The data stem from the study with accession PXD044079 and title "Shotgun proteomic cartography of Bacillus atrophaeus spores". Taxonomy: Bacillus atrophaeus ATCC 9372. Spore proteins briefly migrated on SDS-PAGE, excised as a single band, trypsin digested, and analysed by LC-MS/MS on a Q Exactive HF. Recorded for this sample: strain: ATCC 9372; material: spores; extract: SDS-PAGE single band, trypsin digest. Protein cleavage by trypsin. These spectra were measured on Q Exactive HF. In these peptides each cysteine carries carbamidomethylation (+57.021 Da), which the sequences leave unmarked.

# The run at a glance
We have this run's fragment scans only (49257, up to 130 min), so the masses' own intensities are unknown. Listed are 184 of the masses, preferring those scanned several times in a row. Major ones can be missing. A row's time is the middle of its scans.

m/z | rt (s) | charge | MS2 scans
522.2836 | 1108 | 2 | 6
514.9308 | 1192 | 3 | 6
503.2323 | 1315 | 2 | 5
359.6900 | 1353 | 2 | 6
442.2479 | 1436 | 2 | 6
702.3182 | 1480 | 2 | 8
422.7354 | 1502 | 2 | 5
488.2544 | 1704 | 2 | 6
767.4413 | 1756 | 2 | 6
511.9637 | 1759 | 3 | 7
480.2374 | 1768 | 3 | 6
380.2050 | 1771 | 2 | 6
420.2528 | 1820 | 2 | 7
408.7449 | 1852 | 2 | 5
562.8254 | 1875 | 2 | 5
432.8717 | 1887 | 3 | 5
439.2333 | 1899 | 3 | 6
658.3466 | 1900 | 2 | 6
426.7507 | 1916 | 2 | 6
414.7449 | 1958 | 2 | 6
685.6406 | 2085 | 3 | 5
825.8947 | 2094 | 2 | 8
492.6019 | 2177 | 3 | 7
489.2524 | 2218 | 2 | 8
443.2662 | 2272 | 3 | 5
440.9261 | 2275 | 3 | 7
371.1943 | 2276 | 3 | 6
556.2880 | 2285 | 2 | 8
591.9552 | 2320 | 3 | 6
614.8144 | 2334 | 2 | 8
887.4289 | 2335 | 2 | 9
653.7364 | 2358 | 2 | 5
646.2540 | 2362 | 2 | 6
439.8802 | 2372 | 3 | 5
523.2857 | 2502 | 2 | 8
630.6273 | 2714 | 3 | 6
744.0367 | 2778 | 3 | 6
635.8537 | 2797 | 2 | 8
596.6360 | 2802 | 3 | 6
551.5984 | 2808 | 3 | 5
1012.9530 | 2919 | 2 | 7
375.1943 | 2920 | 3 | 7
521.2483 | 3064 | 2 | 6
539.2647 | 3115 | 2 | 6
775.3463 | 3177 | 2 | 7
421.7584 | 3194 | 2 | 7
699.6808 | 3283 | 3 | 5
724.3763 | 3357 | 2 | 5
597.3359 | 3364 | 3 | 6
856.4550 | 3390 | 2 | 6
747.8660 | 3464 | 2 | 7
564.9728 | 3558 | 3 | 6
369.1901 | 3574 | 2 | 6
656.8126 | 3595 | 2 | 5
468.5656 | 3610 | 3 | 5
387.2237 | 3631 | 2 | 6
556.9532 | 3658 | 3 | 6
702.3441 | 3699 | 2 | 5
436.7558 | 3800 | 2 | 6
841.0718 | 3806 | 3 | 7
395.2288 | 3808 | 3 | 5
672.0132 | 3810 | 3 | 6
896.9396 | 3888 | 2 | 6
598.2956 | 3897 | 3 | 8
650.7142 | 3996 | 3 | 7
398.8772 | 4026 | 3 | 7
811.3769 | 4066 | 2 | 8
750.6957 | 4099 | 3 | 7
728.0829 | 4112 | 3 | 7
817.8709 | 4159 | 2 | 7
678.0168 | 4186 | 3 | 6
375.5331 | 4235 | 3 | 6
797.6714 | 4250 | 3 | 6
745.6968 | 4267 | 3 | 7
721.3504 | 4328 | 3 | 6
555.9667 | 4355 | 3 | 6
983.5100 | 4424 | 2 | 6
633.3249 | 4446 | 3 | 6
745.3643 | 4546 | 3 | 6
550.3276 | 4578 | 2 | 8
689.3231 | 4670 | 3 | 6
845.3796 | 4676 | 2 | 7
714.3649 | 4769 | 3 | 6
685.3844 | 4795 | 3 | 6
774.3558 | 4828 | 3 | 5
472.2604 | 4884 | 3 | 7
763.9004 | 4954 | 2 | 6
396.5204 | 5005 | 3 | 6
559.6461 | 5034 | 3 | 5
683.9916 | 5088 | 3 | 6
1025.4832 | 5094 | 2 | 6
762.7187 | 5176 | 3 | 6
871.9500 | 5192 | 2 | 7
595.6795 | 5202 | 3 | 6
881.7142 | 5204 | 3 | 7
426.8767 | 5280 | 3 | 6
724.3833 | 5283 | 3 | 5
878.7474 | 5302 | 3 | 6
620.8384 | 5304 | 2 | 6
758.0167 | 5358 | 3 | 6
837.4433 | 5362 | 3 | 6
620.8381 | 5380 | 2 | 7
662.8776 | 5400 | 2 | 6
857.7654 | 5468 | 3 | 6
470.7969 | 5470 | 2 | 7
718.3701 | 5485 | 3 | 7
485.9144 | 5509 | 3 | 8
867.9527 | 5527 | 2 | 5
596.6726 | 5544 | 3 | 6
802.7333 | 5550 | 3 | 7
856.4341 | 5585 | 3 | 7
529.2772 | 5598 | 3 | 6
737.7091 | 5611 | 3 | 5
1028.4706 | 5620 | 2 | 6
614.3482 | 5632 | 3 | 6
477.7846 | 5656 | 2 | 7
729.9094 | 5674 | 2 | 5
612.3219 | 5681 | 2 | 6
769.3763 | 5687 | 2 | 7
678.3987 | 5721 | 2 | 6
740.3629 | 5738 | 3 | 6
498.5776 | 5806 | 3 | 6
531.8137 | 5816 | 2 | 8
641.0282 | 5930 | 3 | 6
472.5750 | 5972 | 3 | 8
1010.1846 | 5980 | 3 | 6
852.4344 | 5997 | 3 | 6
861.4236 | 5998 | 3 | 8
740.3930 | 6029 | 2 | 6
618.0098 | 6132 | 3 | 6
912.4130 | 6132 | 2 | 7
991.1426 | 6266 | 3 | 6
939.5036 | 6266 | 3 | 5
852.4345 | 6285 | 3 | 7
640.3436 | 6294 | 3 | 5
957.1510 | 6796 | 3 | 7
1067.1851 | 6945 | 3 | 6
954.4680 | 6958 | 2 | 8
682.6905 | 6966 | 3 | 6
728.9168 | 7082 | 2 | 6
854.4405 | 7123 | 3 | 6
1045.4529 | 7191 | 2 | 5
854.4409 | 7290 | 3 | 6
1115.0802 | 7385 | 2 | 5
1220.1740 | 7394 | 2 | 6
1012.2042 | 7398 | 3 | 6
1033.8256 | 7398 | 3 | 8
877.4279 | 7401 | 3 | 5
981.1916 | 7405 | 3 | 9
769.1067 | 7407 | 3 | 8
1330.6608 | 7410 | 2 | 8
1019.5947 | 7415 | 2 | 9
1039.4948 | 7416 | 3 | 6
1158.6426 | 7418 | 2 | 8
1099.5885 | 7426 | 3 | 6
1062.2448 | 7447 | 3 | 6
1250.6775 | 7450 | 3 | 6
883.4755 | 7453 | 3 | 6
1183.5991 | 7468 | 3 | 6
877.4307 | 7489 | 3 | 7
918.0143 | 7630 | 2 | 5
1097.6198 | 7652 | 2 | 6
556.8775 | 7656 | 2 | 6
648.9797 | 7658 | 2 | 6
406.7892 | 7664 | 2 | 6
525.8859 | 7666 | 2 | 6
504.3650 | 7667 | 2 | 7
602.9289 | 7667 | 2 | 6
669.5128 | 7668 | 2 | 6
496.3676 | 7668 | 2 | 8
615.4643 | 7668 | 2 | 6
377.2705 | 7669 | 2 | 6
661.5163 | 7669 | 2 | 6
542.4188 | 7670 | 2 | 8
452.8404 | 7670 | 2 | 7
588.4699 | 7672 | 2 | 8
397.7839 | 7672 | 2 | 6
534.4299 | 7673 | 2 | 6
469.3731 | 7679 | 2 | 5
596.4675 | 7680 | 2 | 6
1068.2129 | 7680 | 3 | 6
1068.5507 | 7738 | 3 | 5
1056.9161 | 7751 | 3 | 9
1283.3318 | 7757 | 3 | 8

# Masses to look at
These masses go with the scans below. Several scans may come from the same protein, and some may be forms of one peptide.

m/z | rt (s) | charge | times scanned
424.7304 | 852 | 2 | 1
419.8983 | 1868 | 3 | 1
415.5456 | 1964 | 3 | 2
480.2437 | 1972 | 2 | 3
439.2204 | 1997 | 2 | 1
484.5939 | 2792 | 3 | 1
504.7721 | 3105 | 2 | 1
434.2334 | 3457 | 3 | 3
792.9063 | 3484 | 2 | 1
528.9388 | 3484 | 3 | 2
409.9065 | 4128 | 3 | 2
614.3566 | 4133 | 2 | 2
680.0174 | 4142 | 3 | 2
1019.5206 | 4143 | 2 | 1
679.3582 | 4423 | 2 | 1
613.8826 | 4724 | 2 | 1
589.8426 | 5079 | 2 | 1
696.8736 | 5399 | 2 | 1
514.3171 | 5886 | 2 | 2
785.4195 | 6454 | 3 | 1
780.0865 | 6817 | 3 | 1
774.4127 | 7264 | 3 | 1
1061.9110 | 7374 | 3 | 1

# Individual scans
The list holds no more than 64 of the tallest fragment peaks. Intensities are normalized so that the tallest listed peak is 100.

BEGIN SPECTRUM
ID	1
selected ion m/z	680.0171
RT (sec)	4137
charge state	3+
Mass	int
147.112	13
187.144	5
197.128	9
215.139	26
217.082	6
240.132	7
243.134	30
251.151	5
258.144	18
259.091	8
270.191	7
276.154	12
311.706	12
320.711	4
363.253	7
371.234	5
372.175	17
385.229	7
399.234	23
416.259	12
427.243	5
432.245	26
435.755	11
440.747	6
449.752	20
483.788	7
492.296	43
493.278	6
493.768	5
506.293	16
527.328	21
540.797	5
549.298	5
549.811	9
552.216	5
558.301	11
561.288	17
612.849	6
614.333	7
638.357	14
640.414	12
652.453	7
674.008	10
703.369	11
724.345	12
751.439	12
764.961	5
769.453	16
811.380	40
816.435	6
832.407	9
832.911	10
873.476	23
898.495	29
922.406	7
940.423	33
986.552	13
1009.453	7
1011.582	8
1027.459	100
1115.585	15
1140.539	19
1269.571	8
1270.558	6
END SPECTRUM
Marked peaks:
m/z 1027.459: y9
m/z 811.380: y7
m/z 940.423: y8
m/z 243.134: internal-LE
m/z 898.495: b7
m/z 432.245: y4
m/z 215.139: internal-LE-CO
m/z 399.234: b3
m/z 527.328: b4
m/z 449.752: b7++
m/z 1140.539: y10
m/z 258.144: y2-H2O
m/z 561.288: y5
m/z 372.175: internal-LEE
m/z 506.293: b8++
m/z 769.453: b6
m/z 147.112: y1
m/z 724.345: y6
m/z 276.154: y2
m/z 751.439: b6-H2O
m/z 640.414: b5
m/z 311.706: b5-H2O++
m/z 832.911: b14++ M+1
m/z 674.008: parent-H2O+++
m/z 549.811: b9++
m/z 832.407: b14++
m/z 259.091: internal-EE
m/z 1269.571: y11
m/z 1011.582: b8
m/z 385.229: b6++
m/z 270.191: b2
m/z 922.406: y8-H2O
m/z 614.333: b10++
m/z 1009.453: y9-H2O
m/z 217.082: internal-SE
m/z 440.747: b7-H2O++
m/z 371.234: a3
m/z 540.797: b9-H2O++
m/z 320.711: b5++
Candidate: RLEKLEEISESYEGVEK
Confidence: secure
Other candidates: none close

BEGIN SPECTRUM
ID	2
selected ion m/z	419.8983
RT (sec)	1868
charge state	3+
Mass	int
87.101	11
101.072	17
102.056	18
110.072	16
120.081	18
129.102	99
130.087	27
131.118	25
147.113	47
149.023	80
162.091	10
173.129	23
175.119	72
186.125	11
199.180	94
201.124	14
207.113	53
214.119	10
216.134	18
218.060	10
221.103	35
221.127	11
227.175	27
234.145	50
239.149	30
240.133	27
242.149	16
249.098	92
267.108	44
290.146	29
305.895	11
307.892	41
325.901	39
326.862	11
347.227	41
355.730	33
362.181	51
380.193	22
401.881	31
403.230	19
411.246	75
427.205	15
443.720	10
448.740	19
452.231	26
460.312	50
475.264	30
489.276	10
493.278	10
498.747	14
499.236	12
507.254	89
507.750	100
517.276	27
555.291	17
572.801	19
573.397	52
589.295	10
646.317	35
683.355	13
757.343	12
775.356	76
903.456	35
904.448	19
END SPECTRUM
Marked peaks:
m/z 507.750: y8-NH3++
m/z 199.180: a2
m/z 507.254: y8-H2O++
m/z 775.356: y6
m/z 175.119: y1
m/z 646.317: y5
m/z 903.456: y7
m/z 290.146: y2
m/z 517.276: y4
m/z 227.175: b2
m/z 452.231: y7++
m/z 403.230: y3
m/z 572.801: y9++
m/z 102.056: imm E
m/z 101.072: imm Q
m/z 757.343: y6-H2O
m/z 443.720: y7-NH3++
Candidate: LLQKEENLDR
Confidence: secure
Other candidates: none close
Probable second peptide in the scan: EHILLSK, 2+, precursor 420.25. Ions: y1 147.113, y2 234.145, b2 267.108, y3 347.227, b3 380.193, y4 460.312, b4 493.278, y5 573.397

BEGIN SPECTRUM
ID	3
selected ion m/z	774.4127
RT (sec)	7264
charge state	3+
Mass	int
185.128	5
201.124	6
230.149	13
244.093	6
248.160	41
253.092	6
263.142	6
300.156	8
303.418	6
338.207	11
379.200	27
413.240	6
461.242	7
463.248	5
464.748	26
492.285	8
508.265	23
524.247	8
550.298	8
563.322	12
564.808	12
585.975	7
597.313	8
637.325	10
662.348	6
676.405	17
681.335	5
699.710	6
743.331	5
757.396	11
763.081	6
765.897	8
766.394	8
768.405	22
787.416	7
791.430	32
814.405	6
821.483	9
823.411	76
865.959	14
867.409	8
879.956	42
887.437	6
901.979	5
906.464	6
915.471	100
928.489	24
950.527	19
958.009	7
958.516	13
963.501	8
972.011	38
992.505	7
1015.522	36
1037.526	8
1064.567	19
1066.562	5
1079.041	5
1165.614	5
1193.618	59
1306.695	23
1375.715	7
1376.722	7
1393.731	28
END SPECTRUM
Marked peaks:
m/z 915.471: b16++
m/z 823.411: b14++
m/z 1193.618: b10
m/z 879.956: b15++
m/z 248.160: y2
m/z 972.011: b17++
m/z 1015.522: y9
m/z 791.430: y7
m/z 1393.731: b12
m/z 379.200: y3
m/z 464.748: y8++
m/z 928.489: y8
m/z 1306.695: b11
m/z 508.265: y9++
m/z 768.405: parent-H2O+++
m/z 950.527: b8
m/z 1064.567: b9
m/z 676.405: y6
m/z 230.149: y2-H2O
m/z 563.322: y5
m/z 564.808: y10++
m/z 338.207: b3
m/z 821.483: b7
m/z 1037.526: b18++
m/z 300.156: internal-DIA
m/z 766.394: b13++ M+1
m/z 963.501: b17-NH3++
m/z 492.285: y4
m/z 597.313: b10++
m/z 765.897: b13++
m/z 992.505: y17++
m/z 1376.722: b12-H2O M+1
m/z 1375.715: b12-H2O
m/z 201.124: internal-LS
m/z 906.464: b16-H2O++
m/z 253.092: internal-HD
m/z 413.240: internal-DIAI
m/z 244.093: internal-EN
m/z 814.405: b14-H2O++
m/z 1165.614: a10
m/z 185.128: internal-IA
Candidate: [Gln->pyro-Glu]-QIILDRVENELSHDIAIMTK
Confidence: secure
Other candidates: none close

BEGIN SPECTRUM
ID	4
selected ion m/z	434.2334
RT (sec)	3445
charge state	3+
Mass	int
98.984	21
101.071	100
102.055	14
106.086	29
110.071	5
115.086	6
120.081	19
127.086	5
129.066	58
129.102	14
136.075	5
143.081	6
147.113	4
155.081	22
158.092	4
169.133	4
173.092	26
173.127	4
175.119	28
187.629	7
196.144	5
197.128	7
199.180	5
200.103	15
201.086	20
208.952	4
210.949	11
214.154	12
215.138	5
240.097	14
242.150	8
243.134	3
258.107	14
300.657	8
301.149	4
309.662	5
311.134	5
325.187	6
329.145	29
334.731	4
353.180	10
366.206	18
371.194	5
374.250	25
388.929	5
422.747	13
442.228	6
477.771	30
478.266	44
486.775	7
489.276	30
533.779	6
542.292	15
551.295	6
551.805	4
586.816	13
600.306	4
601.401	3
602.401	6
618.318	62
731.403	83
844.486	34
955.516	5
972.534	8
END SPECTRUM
Marked peaks:
m/z 101.071: a2
m/z 731.403: y6
m/z 618.318: y5
m/z 129.066: b2
m/z 478.266: y8-NH3++
m/z 844.486: y7
m/z 489.276: y4
m/z 477.771: y8-H2O++
m/z 329.145: b4
m/z 175.119: y1
m/z 173.092: internal-AE-CO
m/z 374.250: y3
m/z 201.086: internal-AE
m/z 366.206: y6++
m/z 200.103: b3
m/z 542.292: y9-H2O++
m/z 258.107: internal-EQ
m/z 240.097: internal-EQ-H2O
m/z 102.055: imm E
m/z 586.816: y10++
m/z 422.747: y7++
m/z 214.154: internal-QI-CO
m/z 353.180: internal-EQI-H2O
m/z 300.657: y5-H2O++
m/z 242.150: internal-QI
m/z 187.629: y3++
m/z 486.775: y8++
m/z 115.086: internal-AA-CO
m/z 551.295: y9++
m/z 442.228: internal-AEQI
m/z 143.081: internal-AA
m/z 955.516: y8-NH3
m/z 371.194: internal-EQI
m/z 311.134: b4-H2O
m/z 309.662: y5++
m/z 215.138: internal-LE-CO
m/z 600.306: y5-H2O
m/z 301.149: y5-NH3++
m/z 158.092: y1-NH3
m/z 243.134: internal-LE
Candidate: GAAEQILEDAKR
Confidence: secure
Other candidates: none close

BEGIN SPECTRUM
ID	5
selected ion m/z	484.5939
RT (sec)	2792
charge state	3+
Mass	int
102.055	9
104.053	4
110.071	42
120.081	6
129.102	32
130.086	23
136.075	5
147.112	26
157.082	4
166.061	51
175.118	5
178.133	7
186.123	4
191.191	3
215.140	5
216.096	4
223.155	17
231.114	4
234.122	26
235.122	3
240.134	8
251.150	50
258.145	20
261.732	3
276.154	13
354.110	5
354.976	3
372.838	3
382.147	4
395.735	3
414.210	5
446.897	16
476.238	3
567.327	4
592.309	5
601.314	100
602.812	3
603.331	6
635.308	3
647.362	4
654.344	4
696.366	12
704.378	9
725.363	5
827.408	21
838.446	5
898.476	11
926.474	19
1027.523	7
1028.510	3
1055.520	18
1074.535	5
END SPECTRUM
Marked peaks:
m/z 601.314: y10++
m/z 251.150: b2
m/z 110.071: imm H
m/z 129.102: y1-H2O
m/z 147.112: y1
m/z 130.086: y1-NH3
m/z 258.145: y2-H2O
m/z 223.155: a2
m/z 446.897: y11+++
m/z 276.154: y2
m/z 696.366: internal-PARIEE
m/z 102.055: imm E
m/z 592.309: y10-H2O++
m/z 104.053: imm M
m/z 567.327: internal-PARIE
m/z 231.114: internal-MV
m/z 635.308: y5
Candidate: IHPARIEEMVEK
Confidence: probable
Other candidates: none close

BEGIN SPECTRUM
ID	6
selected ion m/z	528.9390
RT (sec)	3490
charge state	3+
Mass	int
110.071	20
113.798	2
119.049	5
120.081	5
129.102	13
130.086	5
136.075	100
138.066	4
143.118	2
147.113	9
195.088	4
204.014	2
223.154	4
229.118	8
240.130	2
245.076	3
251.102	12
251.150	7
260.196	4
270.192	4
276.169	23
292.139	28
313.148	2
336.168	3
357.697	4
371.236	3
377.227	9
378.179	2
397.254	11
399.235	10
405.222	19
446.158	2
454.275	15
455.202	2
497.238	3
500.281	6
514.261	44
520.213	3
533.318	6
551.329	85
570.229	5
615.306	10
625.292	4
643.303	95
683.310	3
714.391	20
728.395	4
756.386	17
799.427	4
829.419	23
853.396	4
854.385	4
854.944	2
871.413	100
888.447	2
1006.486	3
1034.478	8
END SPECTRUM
Marked peaks:
m/z 136.075: imm Y
m/z 871.413: b7
m/z 643.303: b5
m/z 551.329: y5
m/z 514.261: b4
m/z 292.139: internal-PGH
m/z 829.419: y7
m/z 276.169: y5++
m/z 110.071: imm H
m/z 714.391: y6
m/z 405.222: internal-PGHI
m/z 756.386: b6
m/z 454.275: y4
m/z 129.102: y1-H2O
m/z 397.254: y3
m/z 615.306: a5
m/z 399.235: b3
m/z 147.113: y1
m/z 1034.478: b8
m/z 229.118: internal-LD
m/z 251.150: internal-HI
m/z 130.086: y1-NH3
m/z 260.196: y2
m/z 728.395: a6
m/z 195.088: internal-GH
m/z 854.385: b7-NH3
m/z 270.192: b2
m/z 853.396: b7-H2O
m/z 625.292: b5-H2O
m/z 357.697: y6++
m/z 223.154: internal-HI-CO
m/z 371.236: a3
m/z 1006.486: a8
m/z 245.076: internal-ED
m/z 497.238: b4-NH3
m/z 455.202: internal-YPGH
m/z 313.148: b5-H2O++
Candidate: RIEDELDYPGHIK
Confidence: secure
Other candidates: none close

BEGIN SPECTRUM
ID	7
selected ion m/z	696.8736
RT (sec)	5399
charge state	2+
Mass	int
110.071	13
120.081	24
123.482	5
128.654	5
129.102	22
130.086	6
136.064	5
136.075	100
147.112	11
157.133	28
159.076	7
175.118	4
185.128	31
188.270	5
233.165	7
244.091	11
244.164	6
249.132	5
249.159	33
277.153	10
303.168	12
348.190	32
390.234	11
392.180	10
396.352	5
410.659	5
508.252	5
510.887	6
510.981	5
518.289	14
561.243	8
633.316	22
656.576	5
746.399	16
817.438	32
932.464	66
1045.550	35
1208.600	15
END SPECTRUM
Marked peaks:
m/z 136.075: imm Y
m/z 932.464: y9
m/z 1045.550: y10
m/z 249.159: internal-LY-CO
m/z 817.438: y8
m/z 348.190: b3
m/z 185.128: b2
m/z 157.133: a2
m/z 129.102: y1-H2O
m/z 633.316: y6
m/z 746.399: y7
m/z 1208.600: y11
m/z 518.289: y5
m/z 390.234: y4
m/z 147.112: y1
m/z 244.091: internal-DQ
m/z 392.180: internal-YID
m/z 277.153: internal-LY
m/z 130.086: y1-NH3
Candidate: ALYIDAIDQSGVK
Confidence: secure
Other candidates: none close

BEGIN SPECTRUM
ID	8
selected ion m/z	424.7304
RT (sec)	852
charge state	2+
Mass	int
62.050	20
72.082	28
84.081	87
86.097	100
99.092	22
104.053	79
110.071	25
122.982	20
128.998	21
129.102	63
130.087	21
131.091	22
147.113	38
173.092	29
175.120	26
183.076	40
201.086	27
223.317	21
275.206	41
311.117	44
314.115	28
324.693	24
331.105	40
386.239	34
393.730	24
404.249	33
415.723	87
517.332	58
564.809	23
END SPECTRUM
Marked peaks:
m/z 86.097: imm L/I
m/z 415.723: parent-H2O++
m/z 84.081: imm K-NH3
m/z 104.053: imm M
m/z 129.102: y1-H2O
m/z 517.332: y4
m/z 275.206: y2
m/z 183.076: b2-H2O
m/z 147.113: y1
m/z 386.239: y3-H2O
m/z 404.249: y3
m/z 173.092: a2
m/z 314.115: b3-H2O
m/z 201.086: b2
m/z 324.693: y5++
m/z 130.087: y1-NH3
Candidate: EAMLEKK
Confidence: secure
Other candidates: none close

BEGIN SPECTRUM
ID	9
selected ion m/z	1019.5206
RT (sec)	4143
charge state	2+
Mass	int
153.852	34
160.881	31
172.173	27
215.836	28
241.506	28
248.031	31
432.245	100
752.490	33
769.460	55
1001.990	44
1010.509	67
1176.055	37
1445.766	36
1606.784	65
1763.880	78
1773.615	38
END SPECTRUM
Marked peaks:
m/z 432.245: y4
m/z 1010.509: parent-H2O++
m/z 1606.784: b13
m/z 769.460: b6
Candidate: RLEKLEEISESYEGVEK
Confidence: uncertain
Other candidates: none close

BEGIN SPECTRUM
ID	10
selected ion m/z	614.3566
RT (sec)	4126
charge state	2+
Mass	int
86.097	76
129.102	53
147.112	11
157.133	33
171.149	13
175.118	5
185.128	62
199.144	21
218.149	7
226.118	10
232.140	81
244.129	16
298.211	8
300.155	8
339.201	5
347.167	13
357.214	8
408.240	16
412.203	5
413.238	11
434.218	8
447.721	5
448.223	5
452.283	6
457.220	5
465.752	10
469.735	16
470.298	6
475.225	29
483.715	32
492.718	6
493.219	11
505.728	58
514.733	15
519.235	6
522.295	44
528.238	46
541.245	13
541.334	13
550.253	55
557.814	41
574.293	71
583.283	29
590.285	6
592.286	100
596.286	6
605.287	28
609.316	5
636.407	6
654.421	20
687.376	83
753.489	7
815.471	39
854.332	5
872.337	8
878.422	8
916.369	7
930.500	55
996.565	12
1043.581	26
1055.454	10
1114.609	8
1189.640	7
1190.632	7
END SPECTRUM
Marked peaks:
m/z 687.376: y6
m/z 232.140: y2
m/z 86.097: imm L/I
m/z 574.293: y5
m/z 185.128: b2
m/z 930.500: y8
m/z 522.295: y9++
m/z 557.814: y10++
m/z 815.471: y7
m/z 157.133: a2
m/z 475.225: y4
m/z 1043.581: y9
m/z 654.421: b6
m/z 244.129: internal-DK
m/z 408.240: y7++
m/z 347.167: y3
m/z 541.334: b5
m/z 996.565: b9
m/z 413.238: b4
m/z 465.752: y8++
m/z 298.211: b3
m/z 300.155: internal-ALD
m/z 1114.609: y10
m/z 357.214: internal-LDK
m/z 753.489: b7
m/z 636.407: b6-H2O
m/z 470.298: internal-LDKL
m/z 175.118: y1
Candidate: IALDKLVQDGR
Confidence: secure
Other candidates: none close

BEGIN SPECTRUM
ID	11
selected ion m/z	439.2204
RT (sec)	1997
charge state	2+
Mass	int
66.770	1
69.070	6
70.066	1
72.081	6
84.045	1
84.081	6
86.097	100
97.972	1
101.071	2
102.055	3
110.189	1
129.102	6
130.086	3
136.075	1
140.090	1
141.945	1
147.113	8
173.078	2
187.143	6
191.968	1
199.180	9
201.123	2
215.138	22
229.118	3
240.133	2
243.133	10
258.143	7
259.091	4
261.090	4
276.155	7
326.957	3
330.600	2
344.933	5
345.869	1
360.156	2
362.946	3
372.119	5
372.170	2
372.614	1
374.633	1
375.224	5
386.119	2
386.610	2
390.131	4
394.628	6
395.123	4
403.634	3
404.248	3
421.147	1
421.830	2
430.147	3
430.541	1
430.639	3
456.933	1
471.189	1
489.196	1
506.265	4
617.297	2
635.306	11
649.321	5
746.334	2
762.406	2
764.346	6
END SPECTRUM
Relative to scan 5, the neutral mass is about 574.33 Da lighter. Recurring here: scan 5's y1, y2 and y5.
Marked peaks:
m/z 86.097: imm L/I
m/z 215.138: a2
m/z 635.306: y5
m/z 243.133: b2
m/z 147.113: y1
m/z 258.143: y2-H2O
m/z 276.155: y2
m/z 129.102: y1-H2O
m/z 764.346: y6
m/z 84.081: imm K-NH3
m/z 72.081: imm V
m/z 372.119: internal-EEM-H2O
m/z 375.224: y3
m/z 506.265: y4
m/z 259.091: internal-EE
m/z 261.090: internal-EM
m/z 390.131: internal-EEM
m/z 130.086: y1-NH3
m/z 102.055: imm E
m/z 229.118: internal-VE
m/z 360.156: internal-EMV
m/z 617.297: y5-H2O
m/z 746.334: y6-H2O
m/z 201.123: internal-VE-CO
m/z 84.045: imm E-H2O
Candidate: IEEMVEK
Confidence: secure
Other candidates: none close

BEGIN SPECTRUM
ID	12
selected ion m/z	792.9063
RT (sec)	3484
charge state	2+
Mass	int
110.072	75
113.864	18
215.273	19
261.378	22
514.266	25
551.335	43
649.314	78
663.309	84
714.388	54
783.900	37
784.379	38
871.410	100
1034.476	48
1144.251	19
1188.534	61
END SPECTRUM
Same neutral mass as scan 6, in a different charge state and at about the same time. Shared peaks include that scan's b4, b7, b8, y5 and y6.
Marked peaks:
m/z 871.410: b7
m/z 663.309: b11++
m/z 649.314: y11-H2O++
m/z 110.072: imm H
m/z 1188.534: b10
m/z 714.388: y6
m/z 1034.476: b8
m/z 551.335: y5
m/z 784.379: parent-NH3++
m/z 783.900: parent-H2O++
m/z 514.266: b4
Candidate: RIEDELDYPGHIK
Confidence: probable
Other candidates: none close

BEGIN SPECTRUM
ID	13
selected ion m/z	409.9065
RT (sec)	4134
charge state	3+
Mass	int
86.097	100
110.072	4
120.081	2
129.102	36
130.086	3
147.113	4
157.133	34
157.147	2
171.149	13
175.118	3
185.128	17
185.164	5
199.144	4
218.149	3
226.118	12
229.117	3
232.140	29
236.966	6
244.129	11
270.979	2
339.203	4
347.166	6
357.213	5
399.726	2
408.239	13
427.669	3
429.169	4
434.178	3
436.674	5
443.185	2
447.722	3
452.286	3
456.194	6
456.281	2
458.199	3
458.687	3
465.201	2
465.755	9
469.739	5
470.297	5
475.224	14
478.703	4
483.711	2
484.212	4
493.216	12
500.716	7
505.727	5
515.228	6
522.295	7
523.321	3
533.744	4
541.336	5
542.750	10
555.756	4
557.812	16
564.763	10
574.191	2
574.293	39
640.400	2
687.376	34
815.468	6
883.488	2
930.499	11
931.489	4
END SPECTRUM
The same neutral mass as scan 10, at another charge and at about the same time. The peaks in common include scan 10's y5, y6, y7, y7++, y8, y8++, y9++ and y10++.
Marked peaks:
m/z 86.097: imm L/I
m/z 574.293: y5
m/z 157.133: a2
m/z 687.376: y6
m/z 232.140: y2
m/z 185.128: b2
m/z 557.812: y10++
m/z 475.224: y4
m/z 408.239: y7++
m/z 244.129: internal-DK
m/z 930.499: y8
m/z 465.755: y8++
m/z 522.295: y9++
m/z 347.166: y3
m/z 815.468: y7
m/z 357.213: internal-LDK
m/z 541.336: b5
m/z 470.297: internal-LDKL
m/z 523.321: b5-H2O
m/z 175.118: y1
m/z 458.199: y4-NH3
m/z 229.117: internal-LD
m/z 399.726: y7-NH3++
m/z 456.281: internal-DKLV
Candidate: IALDKLVQDGR
Confidence: secure
Other candidates: none close

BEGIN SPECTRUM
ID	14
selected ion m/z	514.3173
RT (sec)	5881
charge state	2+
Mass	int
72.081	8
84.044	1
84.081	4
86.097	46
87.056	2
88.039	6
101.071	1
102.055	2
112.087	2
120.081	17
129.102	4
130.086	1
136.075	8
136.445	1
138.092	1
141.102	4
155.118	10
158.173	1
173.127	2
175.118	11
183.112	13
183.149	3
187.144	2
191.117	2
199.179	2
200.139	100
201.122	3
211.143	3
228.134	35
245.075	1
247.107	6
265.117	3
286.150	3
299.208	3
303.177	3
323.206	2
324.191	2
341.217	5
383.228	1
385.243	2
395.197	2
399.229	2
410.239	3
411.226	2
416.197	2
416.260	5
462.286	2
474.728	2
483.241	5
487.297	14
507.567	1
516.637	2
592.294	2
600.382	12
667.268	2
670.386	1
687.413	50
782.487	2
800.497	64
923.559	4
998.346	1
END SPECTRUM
Marked peaks:
m/z 200.139: a2
m/z 800.497: y7
m/z 687.413: y6
m/z 86.097: imm L/I
m/z 228.134: b2
m/z 487.297: y4
m/z 183.112: internal-LS-H2O
m/z 600.382: y5
m/z 175.118: y1
m/z 416.260: y3
m/z 341.217: b3
m/z 201.122: internal-LS
m/z 286.150: y2-NH3
m/z 410.239: b4-H2O
m/z 303.177: y2
m/z 324.191: b3-NH3
m/z 87.056: a1
m/z 323.206: b3-H2O
m/z 173.127: internal-LS-CO
m/z 411.226: b4-NH3
m/z 385.243: internal-LSLA
m/z 782.487: y7-H2O
m/z 112.087: imm R-NH3
m/z 399.229: y3-NH3
m/z 670.386: y6-NH3
m/z 84.044: imm Q-NH3
m/z 101.071: imm Q
Candidate: NILSLALQR
Confidence: secure
Other candidates: none close

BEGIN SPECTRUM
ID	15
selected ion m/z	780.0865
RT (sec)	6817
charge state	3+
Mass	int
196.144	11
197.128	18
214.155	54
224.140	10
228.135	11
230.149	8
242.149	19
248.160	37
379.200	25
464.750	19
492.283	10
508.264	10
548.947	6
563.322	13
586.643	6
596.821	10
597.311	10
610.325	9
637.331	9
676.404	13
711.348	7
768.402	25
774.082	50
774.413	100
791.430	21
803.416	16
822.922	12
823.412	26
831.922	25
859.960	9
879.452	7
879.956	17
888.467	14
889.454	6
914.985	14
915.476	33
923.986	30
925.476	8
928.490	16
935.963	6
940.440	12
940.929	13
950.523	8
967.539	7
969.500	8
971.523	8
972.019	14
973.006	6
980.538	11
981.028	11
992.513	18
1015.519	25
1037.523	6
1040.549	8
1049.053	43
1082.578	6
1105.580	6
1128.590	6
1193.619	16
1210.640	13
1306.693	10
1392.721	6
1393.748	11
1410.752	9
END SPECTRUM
Compared with scan 3, the neutral mass is about 17.02 Da heavier. Shared peaks include scan 3's y5, y6, y7, y8, y8++, y9, y9++ and y17++. Moved by the same mass, divided by the ion's charge: scan 3's b10 to 1210.640, b12 to 1410.752, b13++ to 774.413, b14++ to 831.922, b15++ to 888.467.
Marked peaks:
m/z 774.413: b13++
m/z 214.155: a2
m/z 774.082: parent-H2O+++
m/z 1049.053: y18++
m/z 248.160: y2
m/z 915.476: b16-NH3++
m/z 923.986: b16++
m/z 823.412: b14-NH3++
m/z 831.922: b14++
m/z 1015.519: y9
m/z 379.200: y3
m/z 791.430: y7
m/z 242.149: b2
m/z 464.750: y8++
m/z 992.513: y17++
m/z 879.956: b15-NH3++
m/z 928.490: y8
m/z 1193.619: b10-NH3
m/z 888.467: b15++
m/z 972.019: b17-NH3++
m/z 914.985: b16-H2O++
m/z 676.404: y6
m/z 1210.640: b10
m/z 563.322: y5
m/z 822.922: b14-H2O++
m/z 980.538: b17++
m/z 224.140: b2-H2O
m/z 596.821: b10-H2O++
m/z 492.283: y4
m/z 597.311: b10-NH3++
m/z 508.264: y9++
m/z 1306.693: b11-NH3
m/z 1410.752: b12
m/z 230.149: y2-H2O
m/z 1040.549: y18-NH3++
m/z 971.523: b17-H2O++
m/z 950.523: b8-NH3
m/z 879.452: b15-H2O++
m/z 1037.523: b18-NH3++
m/z 935.963: y16++
m/z 1105.580: y19++
m/z 1128.590: y10
Candidate: QIILDRVENELSHDIAIMTK
Confidence: secure
Other candidates: none close

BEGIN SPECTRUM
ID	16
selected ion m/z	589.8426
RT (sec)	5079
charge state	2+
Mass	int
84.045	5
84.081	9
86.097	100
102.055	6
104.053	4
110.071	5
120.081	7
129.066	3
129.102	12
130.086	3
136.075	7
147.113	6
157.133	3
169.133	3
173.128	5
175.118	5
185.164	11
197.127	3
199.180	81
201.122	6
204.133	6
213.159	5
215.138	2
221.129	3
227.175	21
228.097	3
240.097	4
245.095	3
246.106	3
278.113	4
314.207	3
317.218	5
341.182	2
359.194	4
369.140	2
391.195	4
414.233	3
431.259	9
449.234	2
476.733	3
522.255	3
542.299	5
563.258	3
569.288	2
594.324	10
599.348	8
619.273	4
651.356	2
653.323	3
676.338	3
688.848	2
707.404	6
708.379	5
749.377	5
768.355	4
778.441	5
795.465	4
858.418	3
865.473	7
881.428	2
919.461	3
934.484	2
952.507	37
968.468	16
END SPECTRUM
Marked peaks:
m/z 86.097: imm L/I
m/z 199.180: a2
m/z 952.507: y9
m/z 227.175: b2
m/z 129.102: y1-H2O
m/z 594.324: y5
m/z 431.259: y4
m/z 84.081: imm K-NH3
m/z 865.473: y8
m/z 136.075: imm Y
m/z 204.133: y2
m/z 147.113: y1
m/z 707.404: y6
m/z 201.122: internal-IS
m/z 317.218: y3
m/z 173.128: internal-IS-CO
m/z 778.441: y7
m/z 391.195: internal-LYN
m/z 359.194: internal-ISSA
m/z 278.113: internal-YN
m/z 246.106: internal-SSA
m/z 228.097: internal-SSA-H2O
m/z 414.233: y4-NH3
m/z 130.086: y1-NH3
m/z 314.207: b3
Candidate: LISSALYNIGK
Confidence: secure
Other candidates: none close
Probable second peptide in the scan: LVSLDEYVSR, 2+, precursor 590.81. Ions: y1 175.118, b2 213.159, y5 653.323, y6 768.355, y7 881.428, y8 968.468

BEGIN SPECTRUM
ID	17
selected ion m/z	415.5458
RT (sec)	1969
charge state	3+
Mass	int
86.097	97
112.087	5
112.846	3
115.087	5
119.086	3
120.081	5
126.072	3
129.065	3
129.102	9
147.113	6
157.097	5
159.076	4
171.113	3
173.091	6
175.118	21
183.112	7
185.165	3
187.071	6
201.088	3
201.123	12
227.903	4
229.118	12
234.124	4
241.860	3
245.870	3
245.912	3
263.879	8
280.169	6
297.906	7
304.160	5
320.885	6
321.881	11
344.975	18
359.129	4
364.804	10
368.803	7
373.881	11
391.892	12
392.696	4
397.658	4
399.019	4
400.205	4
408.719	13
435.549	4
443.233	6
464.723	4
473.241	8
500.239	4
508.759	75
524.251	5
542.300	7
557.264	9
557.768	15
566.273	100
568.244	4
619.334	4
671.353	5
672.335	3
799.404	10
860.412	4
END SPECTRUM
Marked peaks:
m/z 566.273: y9++
m/z 86.097: imm L/I
m/z 508.759: y8++
m/z 175.118: y1
m/z 408.719: y6++
m/z 201.123: a2
m/z 229.118: b2
m/z 799.404: y6-NH3
m/z 473.241: y7++
m/z 542.300: y4-NH3
m/z 443.233: y3-NH3
m/z 173.091: internal-AE-CO
m/z 280.169: y4++
m/z 187.071: internal-DA
m/z 112.087: imm R-NH3
m/z 671.353: y5-NH3
m/z 304.160: y2
m/z 464.723: y7-NH3++
m/z 159.076: internal-DA-CO
m/z 400.205: y6-NH3++
m/z 201.088: internal-AE
Candidate: IDAEQEVRER
Confidence: secure
Other candidates: none close

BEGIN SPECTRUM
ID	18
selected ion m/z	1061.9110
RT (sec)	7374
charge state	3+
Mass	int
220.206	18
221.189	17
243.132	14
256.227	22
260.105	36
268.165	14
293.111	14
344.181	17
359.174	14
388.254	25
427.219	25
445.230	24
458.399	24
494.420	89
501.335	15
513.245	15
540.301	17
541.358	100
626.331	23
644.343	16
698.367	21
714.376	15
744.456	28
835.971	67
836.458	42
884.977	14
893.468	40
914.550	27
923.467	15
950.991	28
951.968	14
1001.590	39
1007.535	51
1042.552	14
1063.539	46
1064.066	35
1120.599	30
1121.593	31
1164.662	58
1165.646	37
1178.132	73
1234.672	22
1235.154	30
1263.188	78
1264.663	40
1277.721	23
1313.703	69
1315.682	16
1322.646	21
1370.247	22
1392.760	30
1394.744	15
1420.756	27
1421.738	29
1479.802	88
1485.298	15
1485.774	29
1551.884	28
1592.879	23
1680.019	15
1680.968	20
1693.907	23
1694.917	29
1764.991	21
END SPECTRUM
Marked peaks:
m/z 541.358: y4
m/z 1263.188: y23++
m/z 1178.132: y21++
m/z 1313.703: y24++
m/z 835.971: y15++
m/z 1007.535: y18++
m/z 893.468: y16++
m/z 1064.066: y19++
m/z 1694.917: b16-H2O M+1
m/z 1551.884: y14-H2O
m/z 950.991: y17++
m/z 1420.756: y26++
m/z 427.219: b4-H2O
m/z 445.230: b4
m/z 1693.907: b16-H2O
m/z 1234.672: y22++
m/z 1370.247: y25++
m/z 698.367: b7-H2O
m/z 540.301: b5-H2O
m/z 344.181: b3
m/z 1485.298: y27++
m/z 884.977: y16-NH3++
m/z 243.132: internal-LE
Candidate: TLETLTGIDLIIDDTPEAVILSGFDPIRR
Confidence: secure
Other candidates: none close

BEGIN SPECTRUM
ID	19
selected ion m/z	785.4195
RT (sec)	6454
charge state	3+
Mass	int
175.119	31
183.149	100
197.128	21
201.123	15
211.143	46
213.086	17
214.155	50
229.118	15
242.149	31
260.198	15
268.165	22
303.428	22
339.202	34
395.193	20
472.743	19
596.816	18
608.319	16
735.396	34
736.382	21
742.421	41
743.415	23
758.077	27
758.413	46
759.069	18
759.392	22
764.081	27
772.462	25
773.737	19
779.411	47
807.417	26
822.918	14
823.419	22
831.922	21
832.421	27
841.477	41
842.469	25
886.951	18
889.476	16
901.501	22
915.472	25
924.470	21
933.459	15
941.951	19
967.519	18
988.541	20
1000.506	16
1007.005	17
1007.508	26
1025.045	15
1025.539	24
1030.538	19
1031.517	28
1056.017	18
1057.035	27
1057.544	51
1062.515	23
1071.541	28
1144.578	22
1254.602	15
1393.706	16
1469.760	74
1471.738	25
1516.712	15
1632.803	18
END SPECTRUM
Compared with scan 15, the neutral mass is about 16.00 Da heavier. Recurring here: that scan's b2 and b14++. Moved by the same mass, divided by the ion's charge: scan 15's y3 to 395.193, y7 to 807.417, y8++ to 472.743, y9 to 1031.517, y10 to 1144.578.
Marked peaks:
m/z 1057.544: y18++ M+1
m/z 214.155: a2
m/z 779.411: parent-H2O+++
m/z 242.149: b2
m/z 1031.517: y9
m/z 832.421: b14++ M+1
m/z 1057.035: y18++
m/z 764.081: parent-CH4SO+++
m/z 807.417: y7
m/z 915.472: b16-NH3++
m/z 1025.539: y18-CH4SO++ M+1
m/z 1144.578: y10
m/z 823.419: b14-NH3++
m/z 831.922: b14++
m/z 395.193: y3
m/z 472.743: y8++
m/z 967.519: y9-CH4SO
m/z 596.816: b10-H2O++
m/z 1000.506: y17++
m/z 1393.706: b12-NH3
m/z 1516.712: y13
m/z 1025.045: y18-CH4SO++
m/z 822.918: b14-H2O++
Candidate: QIILDRVENELSHDIAIM[Oxidation]TK
Confidence: probable
Other candidates: none close

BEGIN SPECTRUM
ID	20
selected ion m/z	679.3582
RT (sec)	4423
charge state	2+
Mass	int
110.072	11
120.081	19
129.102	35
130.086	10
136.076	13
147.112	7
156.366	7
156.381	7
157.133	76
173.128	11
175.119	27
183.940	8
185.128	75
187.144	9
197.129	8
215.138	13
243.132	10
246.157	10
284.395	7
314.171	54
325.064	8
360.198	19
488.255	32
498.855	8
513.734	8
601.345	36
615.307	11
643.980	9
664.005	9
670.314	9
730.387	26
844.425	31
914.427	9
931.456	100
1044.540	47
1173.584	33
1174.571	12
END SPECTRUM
Marked peaks:
m/z 931.456: y8
m/z 157.133: a2
m/z 185.128: b2
m/z 314.171: b3
m/z 1044.540: y9
m/z 601.345: y5
m/z 1173.584: y10
m/z 488.255: y4
m/z 844.425: y7
m/z 175.119: y1
m/z 730.387: y6
m/z 360.198: y3
m/z 215.138: internal-LE-CO
m/z 246.157: y2
m/z 243.132: internal-LE
m/z 914.427: y8-NH3
Candidate: ALELSNELQNAR
Confidence: secure
Other candidates: none close

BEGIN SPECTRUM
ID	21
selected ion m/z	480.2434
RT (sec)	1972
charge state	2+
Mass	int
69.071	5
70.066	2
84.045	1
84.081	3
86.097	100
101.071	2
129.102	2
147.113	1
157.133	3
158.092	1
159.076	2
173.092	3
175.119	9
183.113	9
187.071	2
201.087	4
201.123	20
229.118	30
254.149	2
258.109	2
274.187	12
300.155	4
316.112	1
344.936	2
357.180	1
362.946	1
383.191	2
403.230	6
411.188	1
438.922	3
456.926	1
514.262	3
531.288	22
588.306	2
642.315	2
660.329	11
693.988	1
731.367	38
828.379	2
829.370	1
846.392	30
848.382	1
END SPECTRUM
Marked peaks:
m/z 86.097: imm L/I
m/z 731.367: y6
m/z 229.118: b2
m/z 846.392: y7
m/z 531.288: y4
m/z 201.123: a2
m/z 274.187: y2
m/z 660.329: y5
m/z 175.119: y1
m/z 403.230: y3
m/z 300.155: b3
m/z 201.087: internal-AE
m/z 173.092: internal-AE-CO
m/z 514.262: y4-NH3
m/z 828.379: y7-H2O
m/z 642.315: y5-H2O
m/z 187.071: internal-DA
m/z 159.076: internal-DA-CO
m/z 258.109: internal-EQ
m/z 101.071: imm Q
m/z 84.045: imm E-H2O
m/z 357.180: y6-H2O++
m/z 316.112: internal-DAE
m/z 829.370: y7-NH3
m/z 158.092: y1-NH3
m/z 411.188: b4-H2O
Candidate: IDAEQEVR
Confidence: secure
Other candidates: none close

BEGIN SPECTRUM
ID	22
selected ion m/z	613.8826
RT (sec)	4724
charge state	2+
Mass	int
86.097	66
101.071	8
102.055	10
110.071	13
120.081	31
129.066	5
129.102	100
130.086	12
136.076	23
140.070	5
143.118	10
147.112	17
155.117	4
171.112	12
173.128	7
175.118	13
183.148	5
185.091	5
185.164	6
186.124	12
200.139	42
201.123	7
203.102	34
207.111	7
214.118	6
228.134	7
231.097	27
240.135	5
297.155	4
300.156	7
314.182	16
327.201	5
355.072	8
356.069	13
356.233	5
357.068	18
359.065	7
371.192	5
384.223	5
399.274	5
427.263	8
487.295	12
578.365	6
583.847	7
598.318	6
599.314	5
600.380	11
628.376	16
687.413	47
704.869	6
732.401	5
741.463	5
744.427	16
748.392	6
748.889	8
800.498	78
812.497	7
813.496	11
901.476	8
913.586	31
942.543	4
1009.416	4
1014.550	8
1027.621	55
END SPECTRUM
Relative to scan 14, this peptide measures about 199.13 Da heavier. The peaks in common include that scan's y1, y4, y5, y6 and y7. Shifted by that mass: scan 14's b2 to 427.263 (b4 here).
Marked peaks:
m/z 800.498: y7
m/z 86.097: imm L/I
m/z 1027.621: y9
m/z 687.413: y6
m/z 200.139: b2
m/z 913.586: y8
m/z 314.182: b3
m/z 175.118: y1
m/z 487.295: y4
m/z 600.380: y5
m/z 427.263: b4
m/z 101.071: imm Q
m/z 201.123: internal-LS
m/z 173.128: internal-LS-CO
m/z 228.134: internal-NI
m/z 578.365: y10++
m/z 297.155: b3-NH3
Candidate: AKNILSLALQR
Confidence: secure
Other candidates: none close

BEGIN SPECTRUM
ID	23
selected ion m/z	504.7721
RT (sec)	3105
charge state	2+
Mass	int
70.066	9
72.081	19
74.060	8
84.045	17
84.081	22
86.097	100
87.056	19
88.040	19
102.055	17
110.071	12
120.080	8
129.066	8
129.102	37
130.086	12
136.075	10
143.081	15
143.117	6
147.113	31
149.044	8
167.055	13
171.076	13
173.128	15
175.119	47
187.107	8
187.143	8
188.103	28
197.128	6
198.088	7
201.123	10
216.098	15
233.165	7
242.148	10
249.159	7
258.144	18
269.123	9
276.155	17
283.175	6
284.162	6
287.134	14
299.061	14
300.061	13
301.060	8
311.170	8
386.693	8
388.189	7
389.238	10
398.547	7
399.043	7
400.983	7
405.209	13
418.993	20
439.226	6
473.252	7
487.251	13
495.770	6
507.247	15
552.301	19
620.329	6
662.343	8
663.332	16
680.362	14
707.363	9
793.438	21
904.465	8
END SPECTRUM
Marked peaks:
m/z 86.097: imm L/I
m/z 129.102: y1-H2O
m/z 147.113: y1
m/z 188.103: a2
m/z 84.081: imm K-NH3
m/z 793.438: y6
m/z 552.301: y4
m/z 87.056: a1
m/z 258.144: y2-H2O
m/z 102.055: imm E
m/z 276.155: y2
m/z 84.045: imm E-H2O
m/z 663.332: y5-NH3
m/z 216.098: b2
m/z 680.362: y5
m/z 130.086: y1-NH3
m/z 389.238: y3
m/z 136.075: imm Y
m/z 242.148: internal-IQ
m/z 311.170: b3-H2O
m/z 74.060: imm T
m/z 198.088: b2-H2O
m/z 495.770: parent-H2O++
m/z 439.226: b4-H2O
Candidate: NTIQYLEK
Confidence: secure
Other candidates: none close

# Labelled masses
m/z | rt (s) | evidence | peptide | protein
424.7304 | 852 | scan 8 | EAMLEKK | rny
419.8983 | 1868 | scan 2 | LLQKEENLDR | rny
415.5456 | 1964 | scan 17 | IDAEQEVRER | rny
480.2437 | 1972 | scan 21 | IDAEQEVR | rny
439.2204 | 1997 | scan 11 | IEEMVEK | rny
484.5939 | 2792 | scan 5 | IHPARIEEMVEK | rny
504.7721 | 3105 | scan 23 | NTIQYLEK | Aspartate phosphatase response regulator (A0ABM5LTV4)
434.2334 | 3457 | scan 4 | GAAEQILEDAKR | rny
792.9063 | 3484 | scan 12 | RIEDELDYPGHIK | rny
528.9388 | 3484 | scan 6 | RIEDELDYPGHIK | rny
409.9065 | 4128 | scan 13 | IALDKLVQDGR | rny
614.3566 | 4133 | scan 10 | IALDKLVQDGR | rny
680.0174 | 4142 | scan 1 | RLEKLEEISESYEGVEK | rny
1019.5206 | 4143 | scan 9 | RLEKLEEISESYEGVEK (uncertain) | rny, if the peptide is right
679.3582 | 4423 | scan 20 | ALELSNELQNAR | Aspartate phosphatase response regulator (A0ABM5LTV4)
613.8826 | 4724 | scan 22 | AKNILSLALQR | rny
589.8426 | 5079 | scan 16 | LISSALYNIGK | Aspartate phosphatase response regulator (A0ABM5LTV4)
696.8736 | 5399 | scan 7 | ALYIDAIDQSGVK | Aspartate phosphatase response regulator (A0ABM5LTV4)
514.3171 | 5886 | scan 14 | NILSLALQR | rny
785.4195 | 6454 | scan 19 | QIILDRVENELSHDIAIM[Oxidation]TK | rny
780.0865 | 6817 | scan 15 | QIILDRVENELSHDIAIMTK | rny
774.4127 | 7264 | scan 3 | [Gln->pyro-Glu]-QIILDRVENELSHDIAIMTK | rny
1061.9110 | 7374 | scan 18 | TLETLTGIDLIIDDTPEAVILSGFDPIRR | rny

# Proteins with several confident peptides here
- Scans 1, 2, 3, 4, 5, 6, 8, 10, 11, 12, 13, 14, 15, 17, 18, 19, 21 and 22: 14 peptides of Ribonuclease Y (rny, A0ABN3Z8I5). These scans cover residues 38-49, 71-80, 91-100, 109-115, 157-176, 190-200, 235-263, 268-290, 444-460 and 494-506 of its 520 residues. Scan 9 may belong here too.
- Scans 7, 16, 20 and 23: 4 peptides of Aspartate phosphatase response regulator (BATR1942_01015, A0ABM5LTV4). These scans cover residues 206-228 and 306-326 of its 376 residues.